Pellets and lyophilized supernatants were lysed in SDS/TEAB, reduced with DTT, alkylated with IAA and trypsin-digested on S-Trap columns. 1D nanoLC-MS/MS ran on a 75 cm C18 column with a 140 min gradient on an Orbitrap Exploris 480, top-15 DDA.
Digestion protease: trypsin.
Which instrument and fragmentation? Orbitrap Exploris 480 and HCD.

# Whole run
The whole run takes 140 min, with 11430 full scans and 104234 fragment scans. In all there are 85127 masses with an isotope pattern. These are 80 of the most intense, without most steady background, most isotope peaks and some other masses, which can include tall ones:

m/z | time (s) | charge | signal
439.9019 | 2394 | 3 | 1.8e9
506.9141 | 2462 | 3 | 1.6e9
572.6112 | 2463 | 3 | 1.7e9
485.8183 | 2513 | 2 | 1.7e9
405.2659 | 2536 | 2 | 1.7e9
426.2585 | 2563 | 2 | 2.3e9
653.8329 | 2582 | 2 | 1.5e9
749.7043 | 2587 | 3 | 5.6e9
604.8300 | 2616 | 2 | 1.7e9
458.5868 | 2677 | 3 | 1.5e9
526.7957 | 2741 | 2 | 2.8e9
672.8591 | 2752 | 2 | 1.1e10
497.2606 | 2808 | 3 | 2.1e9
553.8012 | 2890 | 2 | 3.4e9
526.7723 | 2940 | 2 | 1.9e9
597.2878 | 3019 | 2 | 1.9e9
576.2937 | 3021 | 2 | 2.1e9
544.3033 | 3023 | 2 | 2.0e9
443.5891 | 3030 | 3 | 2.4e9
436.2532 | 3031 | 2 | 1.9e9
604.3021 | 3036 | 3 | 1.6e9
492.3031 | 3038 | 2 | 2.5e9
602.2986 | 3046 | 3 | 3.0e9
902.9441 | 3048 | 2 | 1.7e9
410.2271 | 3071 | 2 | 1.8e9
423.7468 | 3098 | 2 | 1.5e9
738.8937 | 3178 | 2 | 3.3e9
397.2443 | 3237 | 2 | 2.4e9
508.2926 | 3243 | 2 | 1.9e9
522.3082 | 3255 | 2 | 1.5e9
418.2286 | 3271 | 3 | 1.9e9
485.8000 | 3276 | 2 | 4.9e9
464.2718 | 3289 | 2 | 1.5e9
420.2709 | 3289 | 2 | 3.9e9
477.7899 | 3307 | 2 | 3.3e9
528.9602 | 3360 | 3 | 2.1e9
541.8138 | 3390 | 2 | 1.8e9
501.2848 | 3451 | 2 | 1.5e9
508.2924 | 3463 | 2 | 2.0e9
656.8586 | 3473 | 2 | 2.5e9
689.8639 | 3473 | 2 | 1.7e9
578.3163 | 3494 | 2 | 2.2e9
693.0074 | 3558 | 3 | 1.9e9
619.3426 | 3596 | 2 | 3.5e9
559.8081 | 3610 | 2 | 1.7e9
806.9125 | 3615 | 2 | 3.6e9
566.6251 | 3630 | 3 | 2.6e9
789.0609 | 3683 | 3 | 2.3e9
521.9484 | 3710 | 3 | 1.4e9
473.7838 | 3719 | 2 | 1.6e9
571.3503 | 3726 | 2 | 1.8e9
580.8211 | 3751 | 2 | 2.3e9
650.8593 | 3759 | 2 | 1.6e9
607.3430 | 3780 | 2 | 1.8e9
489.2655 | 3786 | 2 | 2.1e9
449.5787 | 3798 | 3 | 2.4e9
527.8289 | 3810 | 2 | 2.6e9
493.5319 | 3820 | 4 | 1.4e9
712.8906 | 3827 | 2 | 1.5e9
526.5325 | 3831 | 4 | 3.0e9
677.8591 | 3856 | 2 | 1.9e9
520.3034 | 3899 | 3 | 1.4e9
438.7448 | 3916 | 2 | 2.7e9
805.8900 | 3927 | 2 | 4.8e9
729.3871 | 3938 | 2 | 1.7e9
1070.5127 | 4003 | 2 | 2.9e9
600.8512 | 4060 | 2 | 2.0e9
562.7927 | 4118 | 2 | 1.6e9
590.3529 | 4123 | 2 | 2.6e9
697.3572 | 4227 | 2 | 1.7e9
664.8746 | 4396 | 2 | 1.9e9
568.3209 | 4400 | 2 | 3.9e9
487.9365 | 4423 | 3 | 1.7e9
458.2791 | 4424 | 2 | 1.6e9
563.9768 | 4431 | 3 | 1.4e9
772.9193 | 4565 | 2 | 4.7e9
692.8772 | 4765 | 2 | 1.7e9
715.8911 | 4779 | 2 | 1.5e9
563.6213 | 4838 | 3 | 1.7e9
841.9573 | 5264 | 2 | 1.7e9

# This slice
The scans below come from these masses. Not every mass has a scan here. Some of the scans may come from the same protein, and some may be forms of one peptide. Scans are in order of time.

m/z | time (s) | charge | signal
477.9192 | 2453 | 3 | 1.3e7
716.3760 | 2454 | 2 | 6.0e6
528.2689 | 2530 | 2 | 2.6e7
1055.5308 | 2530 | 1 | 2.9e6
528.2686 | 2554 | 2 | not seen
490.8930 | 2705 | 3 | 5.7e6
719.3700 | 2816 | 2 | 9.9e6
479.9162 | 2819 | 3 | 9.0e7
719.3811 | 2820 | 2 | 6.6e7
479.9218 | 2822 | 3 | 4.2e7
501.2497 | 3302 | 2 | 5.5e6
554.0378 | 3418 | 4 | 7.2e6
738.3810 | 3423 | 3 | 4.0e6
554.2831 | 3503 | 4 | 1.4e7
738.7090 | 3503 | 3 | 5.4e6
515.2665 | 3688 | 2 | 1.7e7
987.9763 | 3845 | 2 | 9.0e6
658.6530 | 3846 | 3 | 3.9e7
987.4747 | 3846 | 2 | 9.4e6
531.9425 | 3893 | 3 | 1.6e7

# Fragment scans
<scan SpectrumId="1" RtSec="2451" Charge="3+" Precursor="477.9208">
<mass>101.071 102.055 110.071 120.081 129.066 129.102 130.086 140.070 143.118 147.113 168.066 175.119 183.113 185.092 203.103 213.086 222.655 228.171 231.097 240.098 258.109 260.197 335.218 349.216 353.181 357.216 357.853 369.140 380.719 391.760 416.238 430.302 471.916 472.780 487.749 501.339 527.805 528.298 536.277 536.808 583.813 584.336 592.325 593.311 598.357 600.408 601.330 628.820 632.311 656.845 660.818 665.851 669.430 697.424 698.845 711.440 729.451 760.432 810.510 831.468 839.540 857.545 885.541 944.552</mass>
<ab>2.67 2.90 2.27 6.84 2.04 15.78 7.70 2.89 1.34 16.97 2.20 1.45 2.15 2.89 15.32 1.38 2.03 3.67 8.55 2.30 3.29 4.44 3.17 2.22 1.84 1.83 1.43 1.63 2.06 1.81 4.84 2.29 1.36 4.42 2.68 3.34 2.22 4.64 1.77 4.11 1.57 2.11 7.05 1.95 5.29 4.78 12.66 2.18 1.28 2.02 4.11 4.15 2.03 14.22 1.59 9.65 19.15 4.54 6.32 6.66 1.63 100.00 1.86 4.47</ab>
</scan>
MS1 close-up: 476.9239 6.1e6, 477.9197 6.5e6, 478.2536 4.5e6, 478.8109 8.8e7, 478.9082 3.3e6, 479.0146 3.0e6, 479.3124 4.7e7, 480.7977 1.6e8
Top hit: TEEQLAGIRESAK (0.99)
Source protein: Methionine aminopeptidase (map, A0AB37MCM7, Bacteroides intestinalis)
Peak annotations: {"y1": 147.113, "y7": 760.432, "y7++": 380.719, "y8": 831.468, "y8++": 416.238, "y9": 944.552, "y9++": 472.780, "y10++": 536.808, "y11++": 601.330, "y12++": 665.851, "b2": 231.097, "y1-H2O": 129.102, "y1-NH3": 130.086, "y10-H2O++": 527.805, "y10-NH3++": 528.298, "y11-H2O++": 592.325, "y12-H2O++": 656.845, "b2-H2O": 213.086, "a2": 203.103, "precursor-H2O+++": 471.916, "imm. Q": 101.071, "imm. E": 102.055}

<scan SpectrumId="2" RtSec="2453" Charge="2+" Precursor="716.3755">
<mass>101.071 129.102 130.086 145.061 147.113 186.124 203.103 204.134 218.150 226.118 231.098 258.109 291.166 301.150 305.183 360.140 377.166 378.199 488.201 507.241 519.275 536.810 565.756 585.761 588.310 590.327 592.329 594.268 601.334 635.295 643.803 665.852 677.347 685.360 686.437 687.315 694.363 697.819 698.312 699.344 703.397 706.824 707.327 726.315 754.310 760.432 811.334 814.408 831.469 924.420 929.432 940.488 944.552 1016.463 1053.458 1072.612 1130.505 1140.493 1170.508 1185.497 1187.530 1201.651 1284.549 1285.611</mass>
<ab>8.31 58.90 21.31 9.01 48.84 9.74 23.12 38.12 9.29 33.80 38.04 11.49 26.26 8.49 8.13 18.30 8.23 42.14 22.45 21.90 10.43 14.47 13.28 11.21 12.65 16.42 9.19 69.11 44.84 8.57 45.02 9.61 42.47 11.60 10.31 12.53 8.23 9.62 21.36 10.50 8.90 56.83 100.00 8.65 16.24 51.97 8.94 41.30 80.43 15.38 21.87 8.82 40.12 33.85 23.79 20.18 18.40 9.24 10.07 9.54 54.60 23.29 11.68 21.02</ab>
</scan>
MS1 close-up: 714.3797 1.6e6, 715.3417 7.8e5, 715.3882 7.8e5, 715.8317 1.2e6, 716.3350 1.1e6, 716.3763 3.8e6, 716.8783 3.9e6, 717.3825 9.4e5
Same neutral mass as scan 1, in a different charge state and at about the same time. The peaks in common include scan 1's b2, y1, y7, y8, y9, y10++, y11++ and y12++.
Top hit: TEEQLAGIRESAK (0.99)
Source protein: Methionine aminopeptidase (map, A0AB37MCM7, Bacteroides intestinalis)
Peak annotations: {"y1": 147.113, "y2": 218.150, "y3": 305.183, "y5": 590.327, "y7": 760.432, "y8": 831.469, "y9": 944.552, "y10": 1072.612, "y10++": 536.810, "y11": 1201.651, "y11++": 601.334, "y12++": 665.852, "b2": 231.098, "b3": 360.140, "b4": 488.201, "y1-H2O": 129.102, "y1-NH3": 130.086, "y11-H2O++": 592.329, "a2": 203.103, "imm. Q": 101.071}

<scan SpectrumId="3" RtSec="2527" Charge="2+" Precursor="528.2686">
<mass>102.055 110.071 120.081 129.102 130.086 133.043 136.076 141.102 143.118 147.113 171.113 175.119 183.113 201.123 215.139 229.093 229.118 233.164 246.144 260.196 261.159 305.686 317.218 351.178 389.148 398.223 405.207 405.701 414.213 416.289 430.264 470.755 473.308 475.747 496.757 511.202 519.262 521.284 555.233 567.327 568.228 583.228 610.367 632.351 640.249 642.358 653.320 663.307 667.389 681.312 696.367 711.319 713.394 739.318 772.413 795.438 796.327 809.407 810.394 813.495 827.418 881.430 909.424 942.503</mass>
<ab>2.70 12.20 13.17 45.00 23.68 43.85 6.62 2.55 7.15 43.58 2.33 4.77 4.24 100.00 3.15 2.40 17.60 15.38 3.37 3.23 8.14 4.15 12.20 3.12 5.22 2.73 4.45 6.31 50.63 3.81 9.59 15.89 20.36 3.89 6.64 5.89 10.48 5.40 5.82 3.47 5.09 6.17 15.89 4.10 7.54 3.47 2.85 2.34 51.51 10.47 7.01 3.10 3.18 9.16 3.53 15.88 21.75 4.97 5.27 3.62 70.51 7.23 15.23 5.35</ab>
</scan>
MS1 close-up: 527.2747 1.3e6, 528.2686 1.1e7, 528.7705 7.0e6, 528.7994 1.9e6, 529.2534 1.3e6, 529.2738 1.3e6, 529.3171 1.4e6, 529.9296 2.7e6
Top hit: DLC[Carbamidomethyl]GHGVGIK (0.99)
Source protein: Methionine aminopeptidase (map, A0AB37MCM7, Bacteroides intestinalis)
Peak annotations: {"y1": 147.113, "y2": 260.196, "y3": 317.218, "y4": 416.289, "y5": 473.308, "y6": 610.367, "y6++": 305.686, "y7": 667.389, "y8": 827.418, "y8++": 414.213, "y9++": 470.755, "b2": 229.118, "b3": 389.148, "b5": 583.228, "b6": 640.249, "b7": 739.318, "b9": 909.424, "y1-H2O": 129.102, "y1-NH3": 130.086, "y8-NH3": 810.394, "y8-NH3++": 405.701, "a2": 201.123, "a5": 555.233, "a7": 711.319, "a9": 881.430, "precursor-H2O++": 519.262, "internal GI-CO": 143.118, "internal GI": 171.113, "internal GHGV": 351.178, "imm. H": 110.071, "imm. C(cam)": 133.043}
Another precursor seems to contribute: LFVEHPVSK (2+, m/z 528.30): b2 261.159, y4 430.264, y5 567.327, y6 696.367, y7 795.438, y8 942.503

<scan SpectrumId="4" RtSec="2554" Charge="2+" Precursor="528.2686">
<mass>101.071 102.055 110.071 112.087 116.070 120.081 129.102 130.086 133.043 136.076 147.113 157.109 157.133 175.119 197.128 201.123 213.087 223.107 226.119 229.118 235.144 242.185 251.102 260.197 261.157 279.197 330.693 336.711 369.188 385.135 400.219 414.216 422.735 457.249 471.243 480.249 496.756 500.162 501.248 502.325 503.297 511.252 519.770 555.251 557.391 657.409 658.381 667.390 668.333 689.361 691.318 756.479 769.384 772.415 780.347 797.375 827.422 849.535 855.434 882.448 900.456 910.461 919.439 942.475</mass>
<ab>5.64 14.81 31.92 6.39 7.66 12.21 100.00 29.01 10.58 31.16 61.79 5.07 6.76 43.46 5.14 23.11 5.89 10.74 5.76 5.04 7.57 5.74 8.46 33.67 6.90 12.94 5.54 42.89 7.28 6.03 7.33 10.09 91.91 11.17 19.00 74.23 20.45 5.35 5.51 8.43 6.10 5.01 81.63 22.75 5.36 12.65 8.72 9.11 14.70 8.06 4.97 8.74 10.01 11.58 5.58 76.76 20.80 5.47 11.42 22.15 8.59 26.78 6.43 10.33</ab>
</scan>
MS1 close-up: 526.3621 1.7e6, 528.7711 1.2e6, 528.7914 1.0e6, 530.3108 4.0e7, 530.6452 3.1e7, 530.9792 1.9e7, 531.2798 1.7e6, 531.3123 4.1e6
The same precursor as scan 3 and at about the same time. Recurring here: scan 3's b2, y1, y2, y7, y8 and y8++.
Top hit: DLC[Carbamidomethyl]GHGVGIK (0.90)
Source protein: Methionine aminopeptidase (map, A0AB37MCM7, Bacteroides intestinalis)
Peak annotations: {"y1": 147.113, "y2": 260.197, "y7": 667.390, "y8": 827.422, "y8++": 414.216, "b2": 229.118, "y1-H2O": 129.102, "y1-NH3": 130.086, "y2-H2O": 242.185, "a2": 201.123, "imm. H": 110.071, "imm. C(cam)": 133.043}
Another precursor seems to contribute: RPDADLELK (2+, m/z 528.79): b3 369.188, y4 502.325, b5 555.251, b6 668.333, b7 797.375, b8 910.461

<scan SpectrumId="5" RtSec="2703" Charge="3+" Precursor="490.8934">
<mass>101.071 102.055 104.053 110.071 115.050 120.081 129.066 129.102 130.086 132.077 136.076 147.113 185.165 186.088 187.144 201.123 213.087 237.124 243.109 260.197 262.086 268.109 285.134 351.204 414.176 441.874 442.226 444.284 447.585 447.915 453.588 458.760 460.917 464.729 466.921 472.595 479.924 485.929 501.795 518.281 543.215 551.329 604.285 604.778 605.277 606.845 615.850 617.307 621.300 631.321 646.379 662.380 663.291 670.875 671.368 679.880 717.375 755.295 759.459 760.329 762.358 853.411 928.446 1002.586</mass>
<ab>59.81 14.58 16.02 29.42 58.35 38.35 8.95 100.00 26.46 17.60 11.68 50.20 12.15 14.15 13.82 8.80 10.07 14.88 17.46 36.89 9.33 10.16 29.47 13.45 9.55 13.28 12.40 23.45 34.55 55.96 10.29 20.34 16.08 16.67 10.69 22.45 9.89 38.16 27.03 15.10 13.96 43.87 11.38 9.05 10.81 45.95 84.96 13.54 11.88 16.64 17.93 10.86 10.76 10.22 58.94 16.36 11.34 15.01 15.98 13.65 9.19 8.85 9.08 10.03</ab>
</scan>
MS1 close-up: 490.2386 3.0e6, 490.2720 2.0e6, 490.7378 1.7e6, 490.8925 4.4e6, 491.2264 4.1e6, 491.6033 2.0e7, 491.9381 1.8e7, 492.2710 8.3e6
Top hit: FHEEPDVEHFGK (0.99)
Source protein: Methionine aminopeptidase (map, A0AB37MCM7, Bacteroides intestinalis)
Peak annotations: {"y1": 147.113, "y3": 351.204, "y5": 617.307, "y8": 928.446, "y8++": 464.729, "b2": 285.134, "b3": 414.176, "b4": 543.215, "b6": 755.295, "y1-H2O": 129.102, "y1-NH3": 130.086, "imm. E": 102.055, "imm. H": 110.071, "imm. F": 120.081}
Another precursor seems to contribute: GGQEVDKLKEELK (3+, m/z 491.60): b2 115.050, b3 243.109, y2 260.197, y4 518.281, y5 646.379, y6 759.459, y8 1002.586

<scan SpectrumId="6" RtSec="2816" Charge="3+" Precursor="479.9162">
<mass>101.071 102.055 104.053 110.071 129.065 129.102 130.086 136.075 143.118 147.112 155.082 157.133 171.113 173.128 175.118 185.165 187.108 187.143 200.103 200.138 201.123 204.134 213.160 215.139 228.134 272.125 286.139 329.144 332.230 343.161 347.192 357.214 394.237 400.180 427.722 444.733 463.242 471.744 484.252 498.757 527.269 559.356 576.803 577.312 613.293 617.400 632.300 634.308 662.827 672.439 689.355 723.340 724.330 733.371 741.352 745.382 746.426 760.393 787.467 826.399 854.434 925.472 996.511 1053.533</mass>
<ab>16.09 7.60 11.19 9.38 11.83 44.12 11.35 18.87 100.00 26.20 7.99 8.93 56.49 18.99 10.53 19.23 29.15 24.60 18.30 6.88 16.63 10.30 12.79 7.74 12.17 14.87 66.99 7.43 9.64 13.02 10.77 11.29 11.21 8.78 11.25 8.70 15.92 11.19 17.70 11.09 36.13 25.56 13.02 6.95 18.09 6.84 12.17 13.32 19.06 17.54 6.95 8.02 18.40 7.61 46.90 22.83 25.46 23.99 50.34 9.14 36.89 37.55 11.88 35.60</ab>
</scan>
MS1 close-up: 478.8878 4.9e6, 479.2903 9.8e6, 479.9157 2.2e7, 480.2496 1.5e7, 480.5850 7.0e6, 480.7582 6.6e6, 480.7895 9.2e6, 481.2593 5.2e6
Top hit: LGDVGAAIQEHAEK (0.99)
Source protein: Methionine aminopeptidase (map, A0AB37MCM7, Bacteroides intestinalis)
Peak annotations: {"y1": 147.112, "y3": 347.192, "y4": 484.252, "y5": 613.293, "y6": 741.352, "y7": 854.434, "y7++": 427.722, "y8": 925.472, "y8++": 463.242, "y9": 996.511, "y9++": 498.757, "y10": 1053.533, "y10++": 527.269, "y11++": 576.803, "y13++": 662.827, "b2": 171.113, "b3": 286.139, "y1-H2O": 129.102, "y1-NH3": 130.086, "y6-H2O": 723.340, "y6-NH3": 724.330, "a2": 143.118, "internal GA": 129.065, "internal GAA": 200.103, "internal VGA": 228.134, "internal GDV": 272.125, "internal GDVG": 329.144, "internal DVGA": 343.161, "imm. Q": 101.071, "imm. E": 102.055, "imm. H": 110.071}
Another precursor seems to contribute: GLDINLKGK (2+, m/z 479.29): y2 204.134, y3 332.230, y5 559.356, y6 672.439, y7 787.467

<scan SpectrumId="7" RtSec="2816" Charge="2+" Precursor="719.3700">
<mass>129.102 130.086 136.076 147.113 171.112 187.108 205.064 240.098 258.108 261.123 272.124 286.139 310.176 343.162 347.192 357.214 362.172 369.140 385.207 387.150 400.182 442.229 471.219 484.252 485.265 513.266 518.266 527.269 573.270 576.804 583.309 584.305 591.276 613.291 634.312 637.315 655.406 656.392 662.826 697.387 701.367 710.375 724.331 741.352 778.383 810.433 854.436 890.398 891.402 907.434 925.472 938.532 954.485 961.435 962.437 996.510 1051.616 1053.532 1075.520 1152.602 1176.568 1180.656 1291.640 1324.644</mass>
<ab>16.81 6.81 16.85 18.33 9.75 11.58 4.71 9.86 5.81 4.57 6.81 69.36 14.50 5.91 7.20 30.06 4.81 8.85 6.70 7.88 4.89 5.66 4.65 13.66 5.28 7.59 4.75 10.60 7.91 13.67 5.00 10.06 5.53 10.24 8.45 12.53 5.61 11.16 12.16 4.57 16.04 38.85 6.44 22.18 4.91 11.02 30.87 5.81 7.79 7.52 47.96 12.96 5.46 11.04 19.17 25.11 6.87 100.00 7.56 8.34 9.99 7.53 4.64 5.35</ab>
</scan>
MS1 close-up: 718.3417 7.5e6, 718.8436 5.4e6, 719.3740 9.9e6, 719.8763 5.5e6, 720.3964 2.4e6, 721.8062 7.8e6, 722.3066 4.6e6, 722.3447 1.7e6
Same neutral mass as scan 6, in a different charge state and at about the same time. The peaks in common include scan 6's y6, y7, y8, y9, y10, y10++, y11++ and y13++.
Top hit: LGDVGAAIQEHAEK (0.99)
Source protein: Methionine aminopeptidase (map, A0AB37MCM7, Bacteroides intestinalis)
Peak annotations: {"y1": 147.113, "y3": 347.192, "y4": 484.252, "y5": 613.291, "y6": 741.352, "y7": 854.436, "y8": 925.472, "y9": 996.510, "y10": 1053.532, "y10++": 527.269, "y11": 1152.602, "y11++": 576.804, "y12++": 634.312, "y13": 1324.644, "y13++": 662.826, "b2": 171.112, "b3": 286.139, "b4": 385.207, "b5": 442.229, "b6": 513.266, "b7": 584.305, "b8": 697.387, "b10": 954.485, "y1-H2O": 129.102, "y1-NH3": 130.086, "y6-NH3": 724.331, "y10-H2O++": 518.266, "b13-H2O++": 637.315, "a4": 357.214, "internal QE-H2O": 240.098, "internal QE": 258.108, "internal GDV": 272.124, "internal DVGA": 343.162}

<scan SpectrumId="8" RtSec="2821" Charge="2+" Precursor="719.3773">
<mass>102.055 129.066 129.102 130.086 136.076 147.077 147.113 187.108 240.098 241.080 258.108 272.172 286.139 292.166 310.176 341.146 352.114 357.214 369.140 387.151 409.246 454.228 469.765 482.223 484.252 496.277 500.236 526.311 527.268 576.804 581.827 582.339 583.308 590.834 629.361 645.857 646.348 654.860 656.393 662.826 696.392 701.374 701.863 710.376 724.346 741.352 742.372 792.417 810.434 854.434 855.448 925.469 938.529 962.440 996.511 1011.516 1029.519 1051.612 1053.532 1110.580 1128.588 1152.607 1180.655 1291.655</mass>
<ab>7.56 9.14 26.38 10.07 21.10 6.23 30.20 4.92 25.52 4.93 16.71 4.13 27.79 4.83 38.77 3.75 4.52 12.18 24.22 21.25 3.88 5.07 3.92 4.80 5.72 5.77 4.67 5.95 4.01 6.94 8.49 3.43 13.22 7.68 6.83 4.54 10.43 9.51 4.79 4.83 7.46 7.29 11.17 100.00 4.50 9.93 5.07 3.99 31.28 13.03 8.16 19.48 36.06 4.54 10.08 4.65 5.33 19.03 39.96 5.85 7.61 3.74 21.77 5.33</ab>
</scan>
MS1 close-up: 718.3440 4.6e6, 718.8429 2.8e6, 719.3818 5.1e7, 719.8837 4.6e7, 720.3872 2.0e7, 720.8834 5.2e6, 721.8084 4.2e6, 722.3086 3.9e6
Top hit: EQEIKNISSVYK (0.90)
Source protein: Tetratricopeptide repeat protein (DWX27_16610, A0A412P5Y6, Bacteroides intestinalis)
Peak annotations: {"y1": 147.113, "y2": 310.176, "y3": 409.246, "y4": 496.277, "y5": 583.308, "y6": 696.392, "y7": 810.434, "y8": 938.529, "y8++": 469.765, "y9": 1051.612, "y9++": 526.311, "y10": 1180.655, "y10++": 590.834, "y11++": 654.860, "b2": 258.108, "b3": 387.151, "b4": 500.236, "b6": 742.372, "b7": 855.448, "b9": 1029.519, "b10": 1128.588, "b11": 1291.655, "y1-H2O": 129.102, "y1-NH3": 130.086, "y2-H2O": 292.166, "y7-H2O": 792.417, "y10-H2O++": 581.827, "y11-H2O++": 645.857, "y11-NH3++": 646.348, "b2-H2O": 240.098, "b2-NH3": 241.080, "b3-H2O": 369.140, "b4-H2O": 482.223, "b8-NH3": 925.469, "b9-H2O": 1011.516, "b10-H2O": 1110.580, "a1": 102.055, "precursor-H2O++": 710.376, "internal SV": 187.108, "imm. Y": 136.076}

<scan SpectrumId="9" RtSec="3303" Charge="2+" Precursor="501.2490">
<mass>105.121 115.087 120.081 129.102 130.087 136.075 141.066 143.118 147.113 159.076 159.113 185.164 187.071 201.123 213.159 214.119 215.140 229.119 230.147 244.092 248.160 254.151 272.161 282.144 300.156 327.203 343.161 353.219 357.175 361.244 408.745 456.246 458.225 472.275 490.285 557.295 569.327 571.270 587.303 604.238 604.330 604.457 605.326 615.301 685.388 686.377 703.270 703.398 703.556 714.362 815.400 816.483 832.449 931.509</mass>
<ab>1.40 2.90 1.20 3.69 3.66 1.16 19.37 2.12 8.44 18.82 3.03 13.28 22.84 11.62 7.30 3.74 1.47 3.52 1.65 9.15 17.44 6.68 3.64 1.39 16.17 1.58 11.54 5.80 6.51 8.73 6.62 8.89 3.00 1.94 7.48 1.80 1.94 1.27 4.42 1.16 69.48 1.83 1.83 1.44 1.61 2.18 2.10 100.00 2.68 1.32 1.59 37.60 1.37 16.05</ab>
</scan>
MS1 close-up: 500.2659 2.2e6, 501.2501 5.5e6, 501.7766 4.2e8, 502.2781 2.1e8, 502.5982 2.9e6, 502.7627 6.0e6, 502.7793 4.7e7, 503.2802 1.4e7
Top hit: not identified
Several fragments fit a peptide of similar m/z: ADIVNEITK (2+, m/z 501.78): y1 147.113, b2 187.071, y2 248.160, b3 300.156, y3 361.244, y4 490.285, y5 604.330, y6 703.398, y7 816.483, y8 931.509

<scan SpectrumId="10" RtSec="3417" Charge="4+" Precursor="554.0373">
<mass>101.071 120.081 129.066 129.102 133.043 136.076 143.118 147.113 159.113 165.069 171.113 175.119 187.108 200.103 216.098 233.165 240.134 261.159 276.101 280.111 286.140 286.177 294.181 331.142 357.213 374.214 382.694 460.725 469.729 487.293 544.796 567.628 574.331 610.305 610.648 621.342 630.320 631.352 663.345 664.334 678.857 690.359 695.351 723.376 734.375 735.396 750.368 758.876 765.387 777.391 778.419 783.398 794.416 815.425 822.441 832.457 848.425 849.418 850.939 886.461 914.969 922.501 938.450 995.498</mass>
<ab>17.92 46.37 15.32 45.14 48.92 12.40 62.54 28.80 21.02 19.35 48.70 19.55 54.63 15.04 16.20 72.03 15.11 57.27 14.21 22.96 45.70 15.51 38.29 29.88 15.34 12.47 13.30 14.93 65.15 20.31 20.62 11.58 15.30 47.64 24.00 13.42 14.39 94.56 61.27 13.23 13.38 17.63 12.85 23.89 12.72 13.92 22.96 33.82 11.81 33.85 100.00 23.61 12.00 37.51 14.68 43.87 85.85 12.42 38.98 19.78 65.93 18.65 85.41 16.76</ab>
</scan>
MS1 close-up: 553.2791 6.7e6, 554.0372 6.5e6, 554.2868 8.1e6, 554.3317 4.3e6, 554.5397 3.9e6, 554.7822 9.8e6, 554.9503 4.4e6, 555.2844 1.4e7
Relative to scan 6, this peptide measures about 775.39 Da heavier. The peaks in common include scan 6's b2 and b3. Moved by the same mass, divided by the ion's charge: scan 6's y1 to 922.501 (y8 here), y7++ to 815.425 (y14++ here), y8++ to 850.939 (y15++ here), y9++ to 886.461 (y16++ here), y10++ to 914.969 (y17++ here).
Top hit: LGDVGAAIQEHAEKNGYSVVR (0.99)
Source protein: Methionine aminopeptidase (map, A0AB37MCM7, Bacteroides intestinalis)
Peak annotations: {"y1": 175.119, "y7": 794.416, "y8": 922.501, "y13++": 758.876, "y14++": 815.425, "y15++": 850.939, "y15+++": 567.628, "y16++": 886.461, "y17++": 914.969, "b2": 171.113, "b3": 286.140, "y6-NH3": 663.345, "y7-NH3": 777.391, "y13-NH3++": 750.368, "a2": 143.118, "internal GAA": 200.103, "internal SVV": 286.177, "imm. Q": 101.071, "imm. Y": 136.076}
Another precursor seems to contribute: AVC[Carbamidomethyl]FGSLAQR (2+, m/z 554.78): b3 331.142, y3 374.214, y5 574.331, y6 631.352, y7 778.419, y8 938.450

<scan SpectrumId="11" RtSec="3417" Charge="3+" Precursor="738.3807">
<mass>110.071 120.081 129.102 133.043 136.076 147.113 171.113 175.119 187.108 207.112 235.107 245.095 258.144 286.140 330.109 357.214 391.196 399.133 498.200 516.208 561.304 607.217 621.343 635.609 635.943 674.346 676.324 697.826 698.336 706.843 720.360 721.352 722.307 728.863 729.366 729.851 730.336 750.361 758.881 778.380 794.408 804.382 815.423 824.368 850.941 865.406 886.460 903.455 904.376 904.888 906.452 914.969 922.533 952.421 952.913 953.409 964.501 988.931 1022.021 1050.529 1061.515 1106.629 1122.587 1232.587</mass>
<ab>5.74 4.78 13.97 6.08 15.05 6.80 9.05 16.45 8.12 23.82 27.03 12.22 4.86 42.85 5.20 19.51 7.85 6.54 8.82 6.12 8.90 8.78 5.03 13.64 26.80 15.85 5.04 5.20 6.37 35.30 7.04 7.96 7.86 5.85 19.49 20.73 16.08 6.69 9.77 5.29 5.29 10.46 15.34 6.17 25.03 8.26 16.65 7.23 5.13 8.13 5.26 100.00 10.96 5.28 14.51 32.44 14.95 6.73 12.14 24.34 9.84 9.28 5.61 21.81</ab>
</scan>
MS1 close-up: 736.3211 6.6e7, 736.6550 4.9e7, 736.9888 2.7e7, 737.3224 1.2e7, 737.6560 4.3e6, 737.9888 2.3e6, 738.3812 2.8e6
Same neutral mass as scan 10, in a different charge state and at about the same time. Recurring here: that scan's b3, y1, y7, y13++, y14++, y15++, y16++ and y17++.
Top hit: LGDVGAAIQEHAEKNGYSVVR (0.99)
Source protein: Methionine aminopeptidase (map, A0AB37MCM7, Bacteroides intestinalis)
Peak annotations: {"y1": 175.119, "y7": 794.408, "y10": 1122.587, "y13++": 758.881, "y14++": 815.423, "y15++": 850.941, "y16++": 886.460, "y17++": 914.969, "y18++": 964.501, "y19++": 1022.021, "y20++": 1050.529, "b2": 171.113, "b3": 286.140, "y13-NH3++": 750.361, "y17-NH3++": 906.452, "a3": 258.144, "imm. H": 110.071, "imm. Y": 136.076}

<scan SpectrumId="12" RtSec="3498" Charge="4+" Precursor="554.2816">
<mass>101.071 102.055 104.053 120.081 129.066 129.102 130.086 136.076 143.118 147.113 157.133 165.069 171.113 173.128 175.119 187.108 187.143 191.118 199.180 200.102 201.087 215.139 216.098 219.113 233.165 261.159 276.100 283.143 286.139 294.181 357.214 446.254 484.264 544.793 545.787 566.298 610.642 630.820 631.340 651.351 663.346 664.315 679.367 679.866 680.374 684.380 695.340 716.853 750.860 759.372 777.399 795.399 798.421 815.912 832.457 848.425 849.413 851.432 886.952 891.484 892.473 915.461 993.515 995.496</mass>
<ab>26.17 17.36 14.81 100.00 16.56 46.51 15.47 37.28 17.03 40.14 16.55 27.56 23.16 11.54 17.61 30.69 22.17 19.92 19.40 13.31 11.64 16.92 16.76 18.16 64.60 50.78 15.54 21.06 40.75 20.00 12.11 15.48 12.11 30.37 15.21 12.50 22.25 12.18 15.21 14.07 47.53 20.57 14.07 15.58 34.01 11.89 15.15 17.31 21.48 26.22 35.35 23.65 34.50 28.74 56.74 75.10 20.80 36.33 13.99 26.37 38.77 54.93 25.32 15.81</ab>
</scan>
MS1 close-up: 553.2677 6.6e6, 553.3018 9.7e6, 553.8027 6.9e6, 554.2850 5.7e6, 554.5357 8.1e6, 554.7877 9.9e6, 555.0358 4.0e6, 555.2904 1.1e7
Compared with scan 11, this peptide measures about 0.98 Da heavier. The peaks in common include scan 11's b2, b3 and y1. Moved by the same mass, divided by the ion's charge: scan 11's y7 to 795.399, y13++ to 759.372, y14++ to 815.912, y15++ to 851.432, y16++ to 886.952.
Top hit: LGDVGAAIQEHAEKN[Deamidated]GYSVVR (0.98)
Source protein: Methionine aminopeptidase (map, A0AB37MCM7, Bacteroides intestinalis)
Peak annotations: {"y1": 175.119, "y6": 680.374, "y7": 795.399, "y11++": 630.820, "y12++": 695.340, "y13++": 759.372, "y14++": 815.912, "y15++": 851.432, "y16++": 886.952, "y17++": 915.461, "y17+++": 610.642, "b2": 171.113, "b3": 286.139, "y6-NH3": 663.346, "y13-NH3++": 750.860, "b7-H2O": 566.298, "a2": 143.118, "internal GAA": 200.102, "imm. Q": 101.071, "imm. E": 102.055, "imm. Y": 136.076}

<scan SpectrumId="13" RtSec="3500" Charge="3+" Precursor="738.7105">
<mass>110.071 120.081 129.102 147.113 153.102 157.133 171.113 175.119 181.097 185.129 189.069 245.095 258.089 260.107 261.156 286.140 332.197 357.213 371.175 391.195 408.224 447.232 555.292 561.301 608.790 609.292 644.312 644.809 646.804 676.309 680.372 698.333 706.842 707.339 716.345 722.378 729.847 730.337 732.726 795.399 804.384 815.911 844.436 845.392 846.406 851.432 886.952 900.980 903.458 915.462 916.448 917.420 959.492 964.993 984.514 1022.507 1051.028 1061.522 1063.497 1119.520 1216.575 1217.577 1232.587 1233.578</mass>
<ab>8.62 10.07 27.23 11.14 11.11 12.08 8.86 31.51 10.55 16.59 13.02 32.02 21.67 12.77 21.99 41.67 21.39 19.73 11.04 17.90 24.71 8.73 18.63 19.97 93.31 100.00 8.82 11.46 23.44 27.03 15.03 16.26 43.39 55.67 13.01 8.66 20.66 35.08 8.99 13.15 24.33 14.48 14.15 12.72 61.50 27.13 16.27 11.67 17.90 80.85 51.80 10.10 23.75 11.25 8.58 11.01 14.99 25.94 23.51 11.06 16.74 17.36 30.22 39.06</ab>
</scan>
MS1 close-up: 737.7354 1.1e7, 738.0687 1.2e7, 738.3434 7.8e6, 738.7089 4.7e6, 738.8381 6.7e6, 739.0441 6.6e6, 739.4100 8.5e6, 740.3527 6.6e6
Same neutral mass as scan 12, at another charge and at about the same time. The peaks in common include that scan's b3, y1, y6, y7, y14++, y15++, y16++ and y17++.
Top hit: LGDVGAAIQEHAEKN[Deamidated]GYSVVR (0.98)
Source protein: Methionine aminopeptidase (map, A0AB37MCM7, Bacteroides intestinalis)
Peak annotations: {"y1": 175.119, "y6": 680.372, "y7": 795.399, "y14++": 815.911, "y15++": 851.432, "y16++": 886.952, "y17++": 915.462, "y18++": 964.993, "y19++": 1022.507, "y20++": 1051.028, "b2": 171.113, "b3": 286.140, "b2-H2O": 153.102, "imm. H": 110.071}

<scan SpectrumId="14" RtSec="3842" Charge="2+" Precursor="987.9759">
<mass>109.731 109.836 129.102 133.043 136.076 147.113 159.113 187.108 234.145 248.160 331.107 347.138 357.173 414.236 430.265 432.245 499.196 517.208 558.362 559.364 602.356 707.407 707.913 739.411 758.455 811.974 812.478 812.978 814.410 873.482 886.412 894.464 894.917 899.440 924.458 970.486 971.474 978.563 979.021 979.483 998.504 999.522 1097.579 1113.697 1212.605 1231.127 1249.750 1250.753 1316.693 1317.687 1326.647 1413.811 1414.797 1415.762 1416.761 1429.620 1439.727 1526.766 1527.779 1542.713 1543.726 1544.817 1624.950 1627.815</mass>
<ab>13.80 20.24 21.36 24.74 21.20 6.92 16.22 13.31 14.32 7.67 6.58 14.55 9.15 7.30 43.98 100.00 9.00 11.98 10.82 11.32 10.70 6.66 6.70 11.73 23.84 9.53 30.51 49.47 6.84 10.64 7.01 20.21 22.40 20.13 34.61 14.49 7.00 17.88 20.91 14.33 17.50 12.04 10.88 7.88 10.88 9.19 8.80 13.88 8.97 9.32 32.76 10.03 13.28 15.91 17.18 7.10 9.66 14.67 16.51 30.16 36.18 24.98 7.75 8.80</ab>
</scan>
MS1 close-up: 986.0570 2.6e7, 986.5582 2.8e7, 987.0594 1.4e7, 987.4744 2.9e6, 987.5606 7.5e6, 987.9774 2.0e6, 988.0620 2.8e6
Top hit: SVC[Carbamidomethyl]TSINDVVC[Carbamidomethyl]HGIPSTK at M+1 (0.99)
Source protein: Methionine aminopeptidase (map, A0AB37MCM7, Bacteroides intestinalis)
Peak annotations: {"y1": 147.113, "y2": 248.160, "y4": 432.245, "y6": 602.356, "y7": 739.411, "y8": 899.440, "y9": 998.504, "y10": 1097.579, "y11": 1212.605, "y12": 1326.647, "y13": 1439.727, "y14": 1526.766, "y15": 1627.815, "y15++": 814.410, "b2": 187.108, "b3": 347.138, "b13": 1429.620, "b14": 1542.713, "y1-H2O": 129.102, "y4-H2O": 414.236, "b5-H2O": 517.208, "a2": 159.113, "imm. C(cam)": 133.043, "y14 13C": 1527.779, "b14 13C": 1543.726}

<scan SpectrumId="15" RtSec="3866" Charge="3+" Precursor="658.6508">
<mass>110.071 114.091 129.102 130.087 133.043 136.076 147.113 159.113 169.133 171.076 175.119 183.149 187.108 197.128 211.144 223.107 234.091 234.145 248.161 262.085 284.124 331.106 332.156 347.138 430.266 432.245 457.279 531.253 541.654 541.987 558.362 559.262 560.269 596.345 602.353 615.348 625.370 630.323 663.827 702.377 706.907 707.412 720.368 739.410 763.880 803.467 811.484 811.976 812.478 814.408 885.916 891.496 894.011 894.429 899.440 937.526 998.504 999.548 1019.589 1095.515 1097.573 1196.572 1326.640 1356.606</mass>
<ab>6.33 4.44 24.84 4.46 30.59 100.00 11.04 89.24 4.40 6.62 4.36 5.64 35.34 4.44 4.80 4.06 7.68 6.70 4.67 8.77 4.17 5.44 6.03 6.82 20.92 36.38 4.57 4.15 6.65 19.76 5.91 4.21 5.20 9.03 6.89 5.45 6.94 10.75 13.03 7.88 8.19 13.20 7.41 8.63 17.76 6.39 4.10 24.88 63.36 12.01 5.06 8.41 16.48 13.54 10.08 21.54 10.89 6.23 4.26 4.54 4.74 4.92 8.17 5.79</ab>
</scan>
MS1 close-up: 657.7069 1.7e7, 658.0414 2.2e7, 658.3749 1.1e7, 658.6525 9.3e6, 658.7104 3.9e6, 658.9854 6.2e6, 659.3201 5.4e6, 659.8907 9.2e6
Top hit: SVC[Carbamidomethyl]TSINDVVC[Carbamidomethyl]HGIPSTK (0.99)
Source protein: Methionine aminopeptidase (map, A0AB37MCM7, Bacteroides intestinalis)
Peak annotations: {"y1": 147.113, "y2": 248.161, "y4": 432.245, "y6": 602.353, "y7": 739.410, "y8": 899.440, "y9": 998.504, "y10": 1097.573, "y12": 1326.640, "y12++": 663.827, "y13++": 720.368, "y14++": 763.880, "y15++": 814.408, "y16++": 894.429, "b2": 187.108, "b3": 347.138, "y1-H2O": 129.102, "y1-NH3": 130.087, "y16-NH3++": 885.916, "a2": 159.113, "imm. H": 110.071, "imm. C(cam)": 133.043}

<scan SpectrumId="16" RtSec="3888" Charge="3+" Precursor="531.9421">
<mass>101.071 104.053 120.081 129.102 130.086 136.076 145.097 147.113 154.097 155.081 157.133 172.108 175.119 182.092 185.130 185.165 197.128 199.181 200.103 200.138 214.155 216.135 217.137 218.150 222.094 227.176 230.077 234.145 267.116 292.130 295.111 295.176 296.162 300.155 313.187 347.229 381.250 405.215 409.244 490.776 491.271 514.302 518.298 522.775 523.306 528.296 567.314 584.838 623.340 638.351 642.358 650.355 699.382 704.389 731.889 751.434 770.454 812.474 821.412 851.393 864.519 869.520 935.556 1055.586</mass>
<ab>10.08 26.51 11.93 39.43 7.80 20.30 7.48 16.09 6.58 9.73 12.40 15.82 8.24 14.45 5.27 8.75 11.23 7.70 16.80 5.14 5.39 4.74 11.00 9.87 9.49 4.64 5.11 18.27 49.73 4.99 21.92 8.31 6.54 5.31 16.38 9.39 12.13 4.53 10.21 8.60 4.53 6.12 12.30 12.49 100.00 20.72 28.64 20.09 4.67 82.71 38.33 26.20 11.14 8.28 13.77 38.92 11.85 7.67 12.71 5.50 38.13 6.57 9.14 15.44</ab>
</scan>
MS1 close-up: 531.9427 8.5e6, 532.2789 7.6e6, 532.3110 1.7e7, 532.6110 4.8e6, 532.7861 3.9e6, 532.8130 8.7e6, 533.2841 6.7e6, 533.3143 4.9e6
Top hit: MYMIGEVKPELQR (0.99)
Source protein: Methionine aminopeptidase (map, A0AB37MCM7, Bacteroides intestinalis)
Peak annotations: {"y1": 175.119, "y5": 642.358, "y6": 770.454, "y7": 869.520, "y9": 1055.586, "y9++": 528.296, "y10++": 584.838, "y11++": 650.355, "y12++": 731.889, "b2": 295.111, "y8-H2O++": 490.776, "y8-NH3++": 491.271, "a2": 267.116, "internal IGE": 300.155, "imm. Q": 101.071, "imm. M": 104.053, "imm. Y": 136.076}
Another precursor seems to contribute: QALIAGYLSK (2+, m/z 532.31): y1 147.113, b2 200.103, y2 234.145, b3 313.187, y3 347.229, y5 567.314, y6 638.351, y7 751.434, y8 864.519, y9 935.556

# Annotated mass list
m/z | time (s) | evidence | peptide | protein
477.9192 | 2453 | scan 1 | TEEQLAGIRESAK | map
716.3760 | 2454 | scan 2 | TEEQLAGIRESAK | map
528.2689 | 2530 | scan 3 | DLC[Carbamidomethyl]GHGVGIK | map
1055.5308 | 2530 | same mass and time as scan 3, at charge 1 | DLC[Carbamidomethyl]GHGVGIK | map
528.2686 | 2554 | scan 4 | DLC[Carbamidomethyl]GHGVGIK | map
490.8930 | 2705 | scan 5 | FHEEPDVEHFGK | map
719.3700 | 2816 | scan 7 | LGDVGAAIQEHAEK | map
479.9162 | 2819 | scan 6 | LGDVGAAIQEHAEK | map
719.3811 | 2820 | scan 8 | EQEIKNISSVYK | Tetratricopeptide repeat protein (A0A412P5Y6)
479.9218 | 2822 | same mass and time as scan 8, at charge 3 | EQEIKNISSVYK | Tetratricopeptide repeat protein (A0A412P5Y6)
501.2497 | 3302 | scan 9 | not assigned | -
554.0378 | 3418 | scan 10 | LGDVGAAIQEHAEKNGYSVVR | map
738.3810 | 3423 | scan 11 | LGDVGAAIQEHAEKNGYSVVR | map
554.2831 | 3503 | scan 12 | LGDVGAAIQEHAEKN[Deamidated]GYSVVR | map
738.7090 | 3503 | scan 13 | LGDVGAAIQEHAEKN[Deamidated]GYSVVR | map
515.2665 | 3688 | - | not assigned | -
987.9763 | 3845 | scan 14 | SVC[Carbamidomethyl]TSINDVVC[Carbamidomethyl]HGIPSTK at M+1 | map
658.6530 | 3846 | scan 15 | SVC[Carbamidomethyl]TSINDVVC[Carbamidomethyl]HGIPSTK | map
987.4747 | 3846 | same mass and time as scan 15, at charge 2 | SVC[Carbamidomethyl]TSINDVVC[Carbamidomethyl]HGIPSTK | map
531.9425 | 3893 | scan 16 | MYMIGEVKPELQR | map

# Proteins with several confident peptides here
- Scans 1, 2, 3, 4, 5, 6, 7, 10, 11, 12, 13, 14, 15 and 16: 7 peptides of Methionine aminopeptidase (map, A0AB37MCM7, Bacteroides intestinalis). These scans cover residues 41-53, 101-118, 145-157 and 179-221 of its 284 residues.